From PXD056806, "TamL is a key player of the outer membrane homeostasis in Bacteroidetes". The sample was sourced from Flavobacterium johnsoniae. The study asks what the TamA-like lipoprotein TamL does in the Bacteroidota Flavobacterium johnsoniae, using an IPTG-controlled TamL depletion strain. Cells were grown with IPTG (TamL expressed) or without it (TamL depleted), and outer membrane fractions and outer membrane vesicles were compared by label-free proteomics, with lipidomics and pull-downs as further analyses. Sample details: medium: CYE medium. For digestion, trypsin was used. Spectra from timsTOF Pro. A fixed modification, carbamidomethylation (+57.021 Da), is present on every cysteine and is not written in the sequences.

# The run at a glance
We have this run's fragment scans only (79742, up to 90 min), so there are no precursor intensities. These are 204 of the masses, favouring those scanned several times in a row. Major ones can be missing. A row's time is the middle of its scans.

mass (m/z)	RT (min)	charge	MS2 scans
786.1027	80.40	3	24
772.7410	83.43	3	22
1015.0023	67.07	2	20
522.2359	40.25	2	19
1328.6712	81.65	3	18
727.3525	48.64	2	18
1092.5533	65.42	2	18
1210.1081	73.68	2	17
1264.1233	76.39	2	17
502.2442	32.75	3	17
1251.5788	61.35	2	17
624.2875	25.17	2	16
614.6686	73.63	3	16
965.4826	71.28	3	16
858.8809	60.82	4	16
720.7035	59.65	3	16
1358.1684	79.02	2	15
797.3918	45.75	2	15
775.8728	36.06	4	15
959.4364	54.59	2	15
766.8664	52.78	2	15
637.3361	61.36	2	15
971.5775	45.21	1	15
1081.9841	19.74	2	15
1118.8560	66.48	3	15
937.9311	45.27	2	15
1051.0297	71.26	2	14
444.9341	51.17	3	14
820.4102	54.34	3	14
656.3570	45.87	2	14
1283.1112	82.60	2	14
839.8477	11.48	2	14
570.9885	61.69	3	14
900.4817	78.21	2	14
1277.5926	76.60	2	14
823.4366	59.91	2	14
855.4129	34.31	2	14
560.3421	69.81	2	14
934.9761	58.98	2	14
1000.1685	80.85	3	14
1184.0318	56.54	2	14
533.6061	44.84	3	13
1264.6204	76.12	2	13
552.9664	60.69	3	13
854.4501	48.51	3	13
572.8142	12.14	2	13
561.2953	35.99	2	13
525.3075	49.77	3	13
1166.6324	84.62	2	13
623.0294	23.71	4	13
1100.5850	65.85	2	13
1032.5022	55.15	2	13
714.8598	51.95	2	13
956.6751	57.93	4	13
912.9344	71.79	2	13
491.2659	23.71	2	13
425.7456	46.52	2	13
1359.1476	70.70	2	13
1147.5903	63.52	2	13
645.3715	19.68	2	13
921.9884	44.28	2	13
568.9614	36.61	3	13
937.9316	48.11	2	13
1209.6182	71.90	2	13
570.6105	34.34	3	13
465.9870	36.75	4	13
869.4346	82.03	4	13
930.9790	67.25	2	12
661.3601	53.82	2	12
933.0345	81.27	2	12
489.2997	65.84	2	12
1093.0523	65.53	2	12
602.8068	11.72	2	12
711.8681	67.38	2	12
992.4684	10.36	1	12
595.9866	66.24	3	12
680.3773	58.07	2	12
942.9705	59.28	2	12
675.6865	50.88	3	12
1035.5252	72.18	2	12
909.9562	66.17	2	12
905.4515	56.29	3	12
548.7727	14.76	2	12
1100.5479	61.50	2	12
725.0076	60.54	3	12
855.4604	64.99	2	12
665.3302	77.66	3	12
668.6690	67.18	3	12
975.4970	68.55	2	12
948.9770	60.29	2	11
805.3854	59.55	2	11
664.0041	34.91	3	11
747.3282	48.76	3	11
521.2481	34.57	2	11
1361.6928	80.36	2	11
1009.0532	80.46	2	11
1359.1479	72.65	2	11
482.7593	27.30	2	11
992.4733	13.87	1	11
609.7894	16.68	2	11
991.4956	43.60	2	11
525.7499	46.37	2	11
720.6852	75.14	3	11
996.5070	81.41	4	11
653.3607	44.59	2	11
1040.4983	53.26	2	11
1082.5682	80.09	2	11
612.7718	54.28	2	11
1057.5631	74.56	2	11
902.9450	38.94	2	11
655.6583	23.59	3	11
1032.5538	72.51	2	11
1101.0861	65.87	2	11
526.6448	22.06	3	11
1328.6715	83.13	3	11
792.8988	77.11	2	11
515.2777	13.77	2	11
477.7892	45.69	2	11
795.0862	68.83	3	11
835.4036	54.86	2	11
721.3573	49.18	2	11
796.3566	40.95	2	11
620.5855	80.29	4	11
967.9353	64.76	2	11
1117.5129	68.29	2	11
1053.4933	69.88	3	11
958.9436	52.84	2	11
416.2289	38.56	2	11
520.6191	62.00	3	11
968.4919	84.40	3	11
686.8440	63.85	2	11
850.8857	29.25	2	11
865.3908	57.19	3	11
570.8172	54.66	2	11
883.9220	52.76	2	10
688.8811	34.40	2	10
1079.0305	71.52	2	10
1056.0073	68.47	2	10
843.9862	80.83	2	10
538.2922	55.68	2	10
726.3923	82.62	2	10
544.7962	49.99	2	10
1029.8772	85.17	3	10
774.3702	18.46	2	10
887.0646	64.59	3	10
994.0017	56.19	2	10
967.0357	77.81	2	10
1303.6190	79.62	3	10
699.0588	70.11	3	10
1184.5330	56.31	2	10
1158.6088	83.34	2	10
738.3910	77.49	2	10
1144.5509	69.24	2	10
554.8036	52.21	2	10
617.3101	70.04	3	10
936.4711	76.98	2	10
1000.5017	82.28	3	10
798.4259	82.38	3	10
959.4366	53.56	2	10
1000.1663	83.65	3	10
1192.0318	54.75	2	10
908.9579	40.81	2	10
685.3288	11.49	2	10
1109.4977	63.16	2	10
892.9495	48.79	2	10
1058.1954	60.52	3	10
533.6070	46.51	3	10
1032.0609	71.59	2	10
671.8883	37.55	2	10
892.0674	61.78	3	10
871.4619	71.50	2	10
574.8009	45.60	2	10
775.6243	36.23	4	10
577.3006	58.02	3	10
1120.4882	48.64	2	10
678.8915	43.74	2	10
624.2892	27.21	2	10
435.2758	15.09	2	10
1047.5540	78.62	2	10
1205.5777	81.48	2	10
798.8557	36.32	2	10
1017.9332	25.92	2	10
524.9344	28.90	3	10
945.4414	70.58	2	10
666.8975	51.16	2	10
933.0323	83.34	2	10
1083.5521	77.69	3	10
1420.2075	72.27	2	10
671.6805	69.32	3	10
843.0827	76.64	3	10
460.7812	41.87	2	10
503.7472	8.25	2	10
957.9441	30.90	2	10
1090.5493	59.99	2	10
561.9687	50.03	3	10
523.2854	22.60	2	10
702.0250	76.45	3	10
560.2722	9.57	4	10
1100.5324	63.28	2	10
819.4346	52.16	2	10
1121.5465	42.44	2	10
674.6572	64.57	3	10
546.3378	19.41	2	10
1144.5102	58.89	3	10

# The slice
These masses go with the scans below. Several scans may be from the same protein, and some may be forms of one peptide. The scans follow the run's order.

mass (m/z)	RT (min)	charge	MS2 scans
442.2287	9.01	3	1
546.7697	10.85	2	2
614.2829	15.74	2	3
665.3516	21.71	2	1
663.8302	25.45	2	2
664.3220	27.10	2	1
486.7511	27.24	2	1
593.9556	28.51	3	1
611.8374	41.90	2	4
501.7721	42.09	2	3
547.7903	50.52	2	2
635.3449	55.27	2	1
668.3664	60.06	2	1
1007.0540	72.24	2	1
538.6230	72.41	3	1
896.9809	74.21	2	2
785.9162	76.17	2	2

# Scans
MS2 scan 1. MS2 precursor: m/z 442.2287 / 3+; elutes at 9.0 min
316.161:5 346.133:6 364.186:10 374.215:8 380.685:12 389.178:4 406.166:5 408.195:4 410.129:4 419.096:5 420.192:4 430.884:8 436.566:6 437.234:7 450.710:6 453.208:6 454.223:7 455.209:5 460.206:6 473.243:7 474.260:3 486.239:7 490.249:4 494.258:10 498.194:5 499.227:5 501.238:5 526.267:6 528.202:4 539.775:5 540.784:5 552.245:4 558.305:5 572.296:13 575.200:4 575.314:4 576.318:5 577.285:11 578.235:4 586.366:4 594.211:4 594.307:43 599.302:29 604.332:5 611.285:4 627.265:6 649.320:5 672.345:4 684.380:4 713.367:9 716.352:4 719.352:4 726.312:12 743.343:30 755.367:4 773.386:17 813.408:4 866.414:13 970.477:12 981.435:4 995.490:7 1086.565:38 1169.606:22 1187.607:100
Peak labels:
y10: 1187.607
y10++: 594.307
y9: 1086.565
y6-NH3: 743.343
y10-H2O: 1169.606
y6++: 380.685
y8-NH3: 970.477
y8++: 494.258
y3: 374.215
y7++: 437.234
Ranked matches:
  HTVNIDRDQAR, 99%
Source protein: DNA topoisomerase 1 (topA, A5FIU3)

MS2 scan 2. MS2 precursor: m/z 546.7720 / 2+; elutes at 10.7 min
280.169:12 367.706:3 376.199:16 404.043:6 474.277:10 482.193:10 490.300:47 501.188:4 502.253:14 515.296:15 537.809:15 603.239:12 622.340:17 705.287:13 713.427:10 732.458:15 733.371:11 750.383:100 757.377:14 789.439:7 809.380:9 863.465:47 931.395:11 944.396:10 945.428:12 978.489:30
Peak labels:
y7: 750.383
y8: 863.465
y5: 490.300
y9: 978.489
b5: 603.239
Ranked matches:
  NDLEMASGKK, 90%
Source protein: Efflux transporter, RND family, MFP subunit (Fjoh_4286, A5FBW7)

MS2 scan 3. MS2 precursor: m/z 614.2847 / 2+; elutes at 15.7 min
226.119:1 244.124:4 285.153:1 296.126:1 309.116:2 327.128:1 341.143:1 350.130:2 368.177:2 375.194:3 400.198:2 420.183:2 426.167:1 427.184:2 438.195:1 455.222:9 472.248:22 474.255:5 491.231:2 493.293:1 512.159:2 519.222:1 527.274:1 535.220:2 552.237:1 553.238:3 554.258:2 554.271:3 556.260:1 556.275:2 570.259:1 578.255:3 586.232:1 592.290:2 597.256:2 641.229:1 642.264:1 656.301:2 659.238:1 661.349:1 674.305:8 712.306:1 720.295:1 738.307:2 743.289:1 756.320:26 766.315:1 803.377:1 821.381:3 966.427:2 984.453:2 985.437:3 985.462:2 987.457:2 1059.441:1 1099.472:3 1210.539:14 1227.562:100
Peak labels:
precursor: 1227.562
b6: 756.320
y4: 472.248
y4-NH3: 455.222
y6: 674.305
y9: 1099.472
y7: 821.381
y3: 375.194
b7++: 427.184
b4: 554.258
b6-H2O: 738.307
FSD internal: 350.130
y8 iso1: 985.462
y8: 984.453
y8-H2O: 966.427
y6-H2O: 656.301
y5-NH3: 570.259
DPN internal: 327.128
b2-H2O: 226.119
DYF internal: 426.167
y7-H2O: 803.377
Ranked matches:
  KDYFSDPNNK, 99%
Source protein: Hypothetical lipoprotein (Fjoh_0174, A5FNL0)

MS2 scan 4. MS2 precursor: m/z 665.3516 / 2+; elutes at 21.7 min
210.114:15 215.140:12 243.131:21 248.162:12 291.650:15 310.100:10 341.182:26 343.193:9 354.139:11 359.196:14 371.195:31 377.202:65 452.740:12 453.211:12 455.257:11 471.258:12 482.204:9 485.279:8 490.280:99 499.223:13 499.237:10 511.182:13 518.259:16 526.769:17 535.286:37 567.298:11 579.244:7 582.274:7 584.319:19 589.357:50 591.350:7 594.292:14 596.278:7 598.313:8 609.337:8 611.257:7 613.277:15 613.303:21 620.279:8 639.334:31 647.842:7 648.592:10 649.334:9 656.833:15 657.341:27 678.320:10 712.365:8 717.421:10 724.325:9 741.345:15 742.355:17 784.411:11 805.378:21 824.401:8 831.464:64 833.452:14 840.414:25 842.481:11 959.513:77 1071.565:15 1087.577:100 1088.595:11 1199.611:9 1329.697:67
Peak labels:
y9: 1087.577
y4: 490.280
y8: 959.513
precursor: 1329.697
y3: 377.202
y7: 831.464
y5: 589.357
y9-H2O++: 535.286
b3: 371.195
b7: 840.414
b2: 243.131
b5: 613.303
precursor-NH3++: 656.833
b6: 741.345
y3-H2O: 359.196
y8-H2O++: 471.258
y2: 248.162
a2: 215.140
y6: 717.421
b6-NH3: 724.325
a3: 343.193
y10-NH3: 1199.611
b5-NH3: 596.278
Ranked matches:
  LEQQNQVLETK, 99%

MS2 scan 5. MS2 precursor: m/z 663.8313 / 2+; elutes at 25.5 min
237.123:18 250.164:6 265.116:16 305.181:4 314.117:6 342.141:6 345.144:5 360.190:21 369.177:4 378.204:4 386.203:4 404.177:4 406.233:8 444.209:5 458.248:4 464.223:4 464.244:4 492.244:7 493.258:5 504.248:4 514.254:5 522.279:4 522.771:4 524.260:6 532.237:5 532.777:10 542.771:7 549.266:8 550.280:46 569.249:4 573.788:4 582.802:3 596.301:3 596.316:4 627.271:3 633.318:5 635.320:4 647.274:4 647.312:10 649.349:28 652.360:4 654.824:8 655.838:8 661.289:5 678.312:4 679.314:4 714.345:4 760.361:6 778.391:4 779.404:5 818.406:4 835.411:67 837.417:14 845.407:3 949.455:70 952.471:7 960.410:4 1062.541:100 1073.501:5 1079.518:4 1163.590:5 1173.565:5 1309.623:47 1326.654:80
Peak labels:
y11: 1062.541
precursor: 1326.654
y10: 949.455
y9: 835.411
y6: 550.280
y7: 649.349
b3-H2O: 360.190
a2: 237.123
b2: 265.116
precursor-H2O++: 654.824
y4: 406.233
b5: 549.266
b4: 492.244
y5: 493.258
b5-NH3: 532.237
b6-NH3: 661.289
y12: 1163.590
y8: 778.391
b6: 678.312
TING internal: 386.203
y11-H2O++: 522.771
y3: 305.181
b3: 378.204
y12-NH3++: 573.788
Ranked matches:
  YTINGEVGSTGTK, 99%
Source protein: Wza (wza, A5FN23)

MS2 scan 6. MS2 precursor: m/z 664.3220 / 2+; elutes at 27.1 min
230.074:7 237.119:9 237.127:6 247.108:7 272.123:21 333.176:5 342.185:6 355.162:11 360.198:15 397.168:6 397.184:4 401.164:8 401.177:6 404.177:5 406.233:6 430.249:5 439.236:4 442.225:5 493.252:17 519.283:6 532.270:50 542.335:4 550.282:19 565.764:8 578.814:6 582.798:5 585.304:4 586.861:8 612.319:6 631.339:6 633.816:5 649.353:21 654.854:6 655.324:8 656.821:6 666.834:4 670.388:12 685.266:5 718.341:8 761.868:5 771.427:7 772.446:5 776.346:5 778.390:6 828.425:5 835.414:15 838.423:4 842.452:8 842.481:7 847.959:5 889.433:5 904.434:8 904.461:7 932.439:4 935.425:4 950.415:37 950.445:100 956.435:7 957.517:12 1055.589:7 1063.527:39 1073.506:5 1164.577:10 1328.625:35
Relative to scan 5, the neutral mass is about 0.98 Da heavier. The peaks in common include that scan's y4, y6, y7, y8 and y9. Moved by the same mass: that scan's y10 to 950.445, y11 to 1063.527, y12 to 1164.577.
Peak labels:
y10: 950.445
y11++: 532.270
y11: 1063.527
y7: 649.353
y6: 550.282
b3-H2O: 360.198
y9: 835.414
y12: 1164.577
N[+0.9840]GEV internal: 401.164
precursor-H2O++: 655.324
b2-H2O: 247.108
y4: 406.233
y7-H2O: 631.339
a2: 237.127
y8: 778.390
y12++: 582.798
y10-H2O: 932.439
Ranked matches:
  YTIN[+0.9840]GEVGSTGTK, 99%
Source protein: Wza (wza, A5FN23)

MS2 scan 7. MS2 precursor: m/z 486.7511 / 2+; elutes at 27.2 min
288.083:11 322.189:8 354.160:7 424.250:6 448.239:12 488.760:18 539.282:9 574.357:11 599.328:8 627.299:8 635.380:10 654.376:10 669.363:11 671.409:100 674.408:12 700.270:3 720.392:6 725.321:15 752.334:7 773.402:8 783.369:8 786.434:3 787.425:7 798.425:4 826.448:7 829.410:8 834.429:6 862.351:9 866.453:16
Peak labels:
y6: 671.409
y5: 574.357
y6-NH3: 654.376
y7: 786.434
Ranked matches:
  GEDPLNVTK, 90%
Source protein: DNA topoisomerase 1 (topA, A5FIU3)

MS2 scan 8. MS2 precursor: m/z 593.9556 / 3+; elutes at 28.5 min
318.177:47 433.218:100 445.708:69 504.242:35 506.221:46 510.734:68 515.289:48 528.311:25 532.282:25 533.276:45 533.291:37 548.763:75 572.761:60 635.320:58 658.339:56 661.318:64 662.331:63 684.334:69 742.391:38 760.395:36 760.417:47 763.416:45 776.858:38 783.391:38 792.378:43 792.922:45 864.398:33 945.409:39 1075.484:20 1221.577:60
Peak labels:
y4: 433.218
b9++: 510.734
y6: 661.318
y7-H2O: 742.391
y14++: 776.858
y7: 760.395
y5: 532.282
y10: 1075.484
Ranked matches:
  NLGEYKGEEVEVSNGR, 90%
Source protein: DNA topoisomerase 1 (topA, A5FIU3)

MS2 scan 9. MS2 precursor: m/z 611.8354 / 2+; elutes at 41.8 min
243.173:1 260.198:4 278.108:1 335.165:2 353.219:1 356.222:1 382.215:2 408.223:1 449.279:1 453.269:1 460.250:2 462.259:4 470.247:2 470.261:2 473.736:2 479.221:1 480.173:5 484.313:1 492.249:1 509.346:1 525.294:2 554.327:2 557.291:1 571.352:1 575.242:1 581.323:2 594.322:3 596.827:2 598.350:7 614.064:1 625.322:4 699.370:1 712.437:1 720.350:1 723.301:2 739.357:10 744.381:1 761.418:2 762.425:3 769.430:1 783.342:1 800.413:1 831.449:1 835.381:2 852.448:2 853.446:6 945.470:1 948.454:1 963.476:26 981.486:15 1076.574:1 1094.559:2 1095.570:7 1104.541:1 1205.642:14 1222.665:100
Peak labels:
precursor: 1222.665
b8: 963.476
y8: 981.486
y6: 739.357
b5: 598.350
NYSD internal: 480.173
y5: 625.322
y2: 260.198
y4: 462.259
LEIN internal: 470.261
y7: 852.448
b8-NH3++: 473.736
b6: 761.418
b5-NH3: 581.323
y9: 1094.559
y2-NH3: 243.173
b9: 1076.574
b8-H2O: 945.470
b6-NH3: 744.381
b4: 484.313
b3-H2O: 353.219
Ranked matches:
  KLEINYSDIK, 99%
Source protein: Hypothetical lipoprotein (Fjoh_1066, A5FL25)

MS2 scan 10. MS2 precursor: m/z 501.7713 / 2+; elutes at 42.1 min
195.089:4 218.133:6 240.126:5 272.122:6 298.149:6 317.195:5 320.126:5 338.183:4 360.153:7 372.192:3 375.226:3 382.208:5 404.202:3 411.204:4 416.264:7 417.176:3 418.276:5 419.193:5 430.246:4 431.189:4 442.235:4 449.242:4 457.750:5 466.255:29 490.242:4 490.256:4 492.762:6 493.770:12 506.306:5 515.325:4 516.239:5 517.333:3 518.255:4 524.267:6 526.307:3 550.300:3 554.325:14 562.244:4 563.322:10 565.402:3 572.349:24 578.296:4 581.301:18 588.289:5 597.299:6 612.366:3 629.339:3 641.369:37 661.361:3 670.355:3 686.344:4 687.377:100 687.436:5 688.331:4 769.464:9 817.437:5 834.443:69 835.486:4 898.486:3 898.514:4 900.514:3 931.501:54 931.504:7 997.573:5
Peak labels:
y7: 687.377
y8: 834.443
y9: 931.501
y9++: 466.255
y6: 572.349
y4: 416.264
PFD internal: 360.153
DGV internal: 272.122
precursor-H2O++: 492.762
FDGV internal: 419.193
y3: 317.195
y8-NH3: 817.437
y5: 515.325
b7: 686.344
b4: 431.189
y7-NH3: 670.355
PFDG internal: 417.176
Ranked matches:
  APFDGVVAAR, 99%
Source protein: Efflux transporter, RND family, MFP subunit (Fjoh_4286, A5FBW7)

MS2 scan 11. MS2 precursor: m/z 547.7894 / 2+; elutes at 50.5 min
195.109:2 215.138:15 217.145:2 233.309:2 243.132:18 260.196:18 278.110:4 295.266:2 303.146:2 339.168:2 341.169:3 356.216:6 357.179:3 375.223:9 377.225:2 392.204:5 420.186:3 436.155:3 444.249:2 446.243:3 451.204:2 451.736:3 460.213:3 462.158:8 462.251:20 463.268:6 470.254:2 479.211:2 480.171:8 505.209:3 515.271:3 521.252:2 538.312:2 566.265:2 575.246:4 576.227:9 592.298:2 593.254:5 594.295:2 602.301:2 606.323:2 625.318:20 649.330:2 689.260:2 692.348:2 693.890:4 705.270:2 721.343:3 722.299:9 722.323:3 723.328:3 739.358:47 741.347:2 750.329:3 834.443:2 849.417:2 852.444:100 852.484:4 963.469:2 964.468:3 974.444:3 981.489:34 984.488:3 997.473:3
Relative to scan 9, the neutral mass is about 128.09 Da lighter. Shared peaks include scan 9's y2, y4, y5, y6, y7 and y8. Shifted by that mass: scan 9's b4 to 356.216 (b3 here), b5 to 470.254 (b4 here).
Peak labels:
y7: 852.444
y6: 739.358
y8: 981.489
y5: 625.318
y4: 462.251
y2: 260.196
b2: 243.132
a2: 215.138
y3: 375.223
NYSD internal: 480.171
b3: 356.216
NY internal: 278.110
y8-NH3: 964.468
y6-NH3: 722.323
y6-H2O: 721.343
b4: 470.254
y8-H2O: 963.469
YSDI internal: 479.211
y4-H2O: 444.249
y7-H2O: 834.443
Ranked matches:
  LEINYSDIK, 99%
Source protein: Hypothetical lipoprotein (Fjoh_1066, A5FL25)

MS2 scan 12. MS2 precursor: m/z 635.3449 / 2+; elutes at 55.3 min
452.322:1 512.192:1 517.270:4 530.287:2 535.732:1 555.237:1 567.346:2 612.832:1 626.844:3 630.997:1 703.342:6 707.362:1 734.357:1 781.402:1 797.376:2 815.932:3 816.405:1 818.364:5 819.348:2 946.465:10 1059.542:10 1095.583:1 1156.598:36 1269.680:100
Peak labels: no ion series assigned
Ranked matches: unknown

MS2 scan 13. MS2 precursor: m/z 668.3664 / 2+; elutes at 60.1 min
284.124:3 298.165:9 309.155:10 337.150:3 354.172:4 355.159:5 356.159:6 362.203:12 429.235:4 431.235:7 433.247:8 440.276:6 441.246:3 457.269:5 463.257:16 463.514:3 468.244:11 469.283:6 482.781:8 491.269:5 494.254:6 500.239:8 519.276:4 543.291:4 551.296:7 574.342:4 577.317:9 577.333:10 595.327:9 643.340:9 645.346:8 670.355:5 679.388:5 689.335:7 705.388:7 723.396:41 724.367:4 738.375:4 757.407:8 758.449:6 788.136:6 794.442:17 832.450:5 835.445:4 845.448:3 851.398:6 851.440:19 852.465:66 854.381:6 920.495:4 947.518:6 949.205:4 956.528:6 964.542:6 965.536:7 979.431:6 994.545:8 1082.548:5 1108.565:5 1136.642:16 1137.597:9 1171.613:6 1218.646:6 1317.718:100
Peak labels:
y6: 723.396
y7: 794.442
y11: 1136.642
y4: 463.257
y3: 362.203
b5-NH3: 468.244
b7-H2O: 595.327
AFIT internal: 433.247
y9++: 482.781
y6-H2O: 705.388
y9: 964.542
b12-H2O: 1171.613
y9-NH3: 947.518
b10-H2O: 956.528
b4-NH3: 355.159
b4-H2O: 354.172
b3-NH3: 284.124
Ranked matches:
  QATALGAFITSQK, 99%
Source protein: PfkB domain protein (Fjoh_4043, A5FCM4)

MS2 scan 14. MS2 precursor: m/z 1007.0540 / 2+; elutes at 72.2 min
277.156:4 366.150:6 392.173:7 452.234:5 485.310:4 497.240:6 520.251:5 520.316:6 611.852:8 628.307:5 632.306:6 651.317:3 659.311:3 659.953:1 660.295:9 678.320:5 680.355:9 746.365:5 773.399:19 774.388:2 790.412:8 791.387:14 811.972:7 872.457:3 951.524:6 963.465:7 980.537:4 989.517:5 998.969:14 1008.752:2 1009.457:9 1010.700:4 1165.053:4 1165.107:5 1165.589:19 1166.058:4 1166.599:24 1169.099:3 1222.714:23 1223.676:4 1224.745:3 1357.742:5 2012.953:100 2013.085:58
Peak labels:
y12: 1222.714
b7: 791.387
b6-H2O: 660.295
y12++: 611.852
b6: 678.320
b13: 1357.742
b2: 277.156
Ranked matches:
  IYN[+0.9840]QGTIPTAIAINAVQPK, 30%
  IYNQ[+0.9840]GTIPTAIAINAVQPK, 25%
Localization is not certain.
Source protein: Hypothetical lipoprotein (Fjoh_1066, A5FL25), if the peptide is right

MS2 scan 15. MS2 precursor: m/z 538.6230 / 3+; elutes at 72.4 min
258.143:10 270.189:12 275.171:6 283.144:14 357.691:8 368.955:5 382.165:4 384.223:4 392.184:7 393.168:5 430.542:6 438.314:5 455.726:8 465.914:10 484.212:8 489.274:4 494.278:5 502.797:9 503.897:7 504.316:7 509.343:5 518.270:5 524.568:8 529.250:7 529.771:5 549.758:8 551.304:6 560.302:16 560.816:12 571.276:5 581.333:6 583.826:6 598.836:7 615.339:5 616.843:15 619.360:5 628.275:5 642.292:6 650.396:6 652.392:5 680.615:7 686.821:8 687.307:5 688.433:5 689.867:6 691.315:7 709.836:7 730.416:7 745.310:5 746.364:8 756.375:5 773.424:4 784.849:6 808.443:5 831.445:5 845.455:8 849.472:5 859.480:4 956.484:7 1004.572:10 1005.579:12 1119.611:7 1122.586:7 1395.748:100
Peak labels:
y11: 1395.748
y9++: 560.302
y10++: 616.843
y8 iso1: 1005.579
y2-NH3: 258.143
y8: 1004.572
y8++: 502.797
YLD internal: 392.184
PEKYLV internal: 730.416
y9: 1119.611
KYLV internal: 504.316
y2: 275.171
y5: 650.396
y11-NH3++: 689.867
y9-H2O++: 551.304
y8-NH3++: 494.278
Ranked matches:
  AFYLDPEKYLVQK, 99%
Source protein: Hypothetical lipoprotein (Fjoh_1066, A5FL25)

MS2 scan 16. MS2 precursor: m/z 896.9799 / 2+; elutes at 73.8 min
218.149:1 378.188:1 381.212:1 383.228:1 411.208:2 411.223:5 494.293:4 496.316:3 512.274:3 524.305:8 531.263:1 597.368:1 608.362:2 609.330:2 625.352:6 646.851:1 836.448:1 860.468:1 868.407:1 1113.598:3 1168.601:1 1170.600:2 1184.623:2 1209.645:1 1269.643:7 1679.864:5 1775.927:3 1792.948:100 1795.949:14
Peak labels:
precursor: 1792.948
b5: 524.305
y11: 1269.643
b6: 625.352
b4: 411.223
y15: 1679.864
y4: 494.293
b11: 1184.623
y5: 609.330
y10: 1168.601
y3: 381.212
y2: 218.149
a4: 383.228
y7: 836.448
Ranked matches:
  LPAELTGFQQVDLYAK, 99%
Source protein: Efflux transporter, RND family, MFP subunit (Fjoh_4286, A5FBW7)

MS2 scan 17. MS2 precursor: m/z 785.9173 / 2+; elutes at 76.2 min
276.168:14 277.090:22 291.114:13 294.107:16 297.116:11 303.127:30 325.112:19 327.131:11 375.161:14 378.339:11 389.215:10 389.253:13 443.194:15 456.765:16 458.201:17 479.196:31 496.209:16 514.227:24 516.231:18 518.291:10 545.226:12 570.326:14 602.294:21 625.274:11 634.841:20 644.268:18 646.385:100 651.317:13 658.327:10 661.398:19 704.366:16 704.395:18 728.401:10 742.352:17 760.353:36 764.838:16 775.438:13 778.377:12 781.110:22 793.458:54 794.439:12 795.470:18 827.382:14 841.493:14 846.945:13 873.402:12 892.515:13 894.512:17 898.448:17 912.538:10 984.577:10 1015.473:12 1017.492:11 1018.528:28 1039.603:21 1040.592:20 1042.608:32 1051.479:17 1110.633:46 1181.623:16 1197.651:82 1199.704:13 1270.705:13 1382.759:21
Peak labels:
y6: 646.385
y11: 1197.651
y7: 793.458
y10: 1110.633
b8-H2O: 760.353
b3: 303.127
b6-H2O: 514.227
y13: 1382.759
y9: 1039.603
y12++: 634.841
b11-H2O: 1051.479
b5-H2O: 443.194
y2: 276.168
y3: 389.253
y7-H2O: 775.438
y8: 892.515
b8: 778.377
Ranked matches:
  TSNASAFVFGSLITR, 99%
Source protein: PfkB domain protein (Fjoh_4043, A5FCM4)

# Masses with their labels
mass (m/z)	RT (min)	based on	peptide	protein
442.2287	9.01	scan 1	HTVNIDRDQAR	topA
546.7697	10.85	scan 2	NDLEMASGKK	Efflux transporter, RND family, MFP subunit (A5FBW7)
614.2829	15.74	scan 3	KDYFSDPNNK	Hypothetical lipoprotein (A5FNL0)
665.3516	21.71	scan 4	LEQQNQVLETK	-
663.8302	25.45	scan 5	YTINGEVGSTGTK	wza
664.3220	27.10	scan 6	YTIN[+0.9840]GEVGSTGTK	wza
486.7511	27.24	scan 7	GEDPLNVTK	topA
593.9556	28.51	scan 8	NLGEYKGEEVEVSNGR	topA
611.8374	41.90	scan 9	KLEINYSDIK	Hypothetical lipoprotein (A5FL25)
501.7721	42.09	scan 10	APFDGVVAAR	Efflux transporter, RND family, MFP subunit (A5FBW7)
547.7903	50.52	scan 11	LEINYSDIK	Hypothetical lipoprotein (A5FL25)
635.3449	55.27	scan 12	no label	-
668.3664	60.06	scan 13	QATALGAFITSQK	PfkB domain protein (A5FCM4)
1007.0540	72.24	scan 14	IYN[+0.9840]QGTIPTAIAINAVQPK (only a guess)	Hypothetical lipoprotein (A5FL25), if the peptide is right
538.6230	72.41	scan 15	AFYLDPEKYLVQK	Hypothetical lipoprotein (A5FL25)
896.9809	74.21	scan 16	LPAELTGFQQVDLYAK	Efflux transporter, RND family, MFP subunit (A5FBW7)
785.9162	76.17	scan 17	TSNASAFVFGSLITR	PfkB domain protein (A5FCM4)

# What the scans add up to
- Scans 1, 7 and 8: 3 peptides of DNA topoisomerase 1 (topA, A5FIU3). These scans cover residues 340-350, 646-661 and 678-686 of its 839 residues.
- Scans 2, 10 and 16: 3 peptides of Efflux transporter, RND family, MFP subunit (Fjoh_4286, A5FBW7). These scans cover residues 53-68, 139-148 and 176-185 of its 361 residues.
- Scans 9, 11 and 15: 3 peptides of Hypothetical lipoprotein (Fjoh_1066, A5FL25). These scans cover residues 174-186 and 197-206 of its 259 residues. Scan 14 may belong here too.
- Scans 13 and 17: 2 peptides of PfkB domain protein (Fjoh_4043, A5FCM4). These scans cover residues 118-132 and 270-282 of its 303 residues.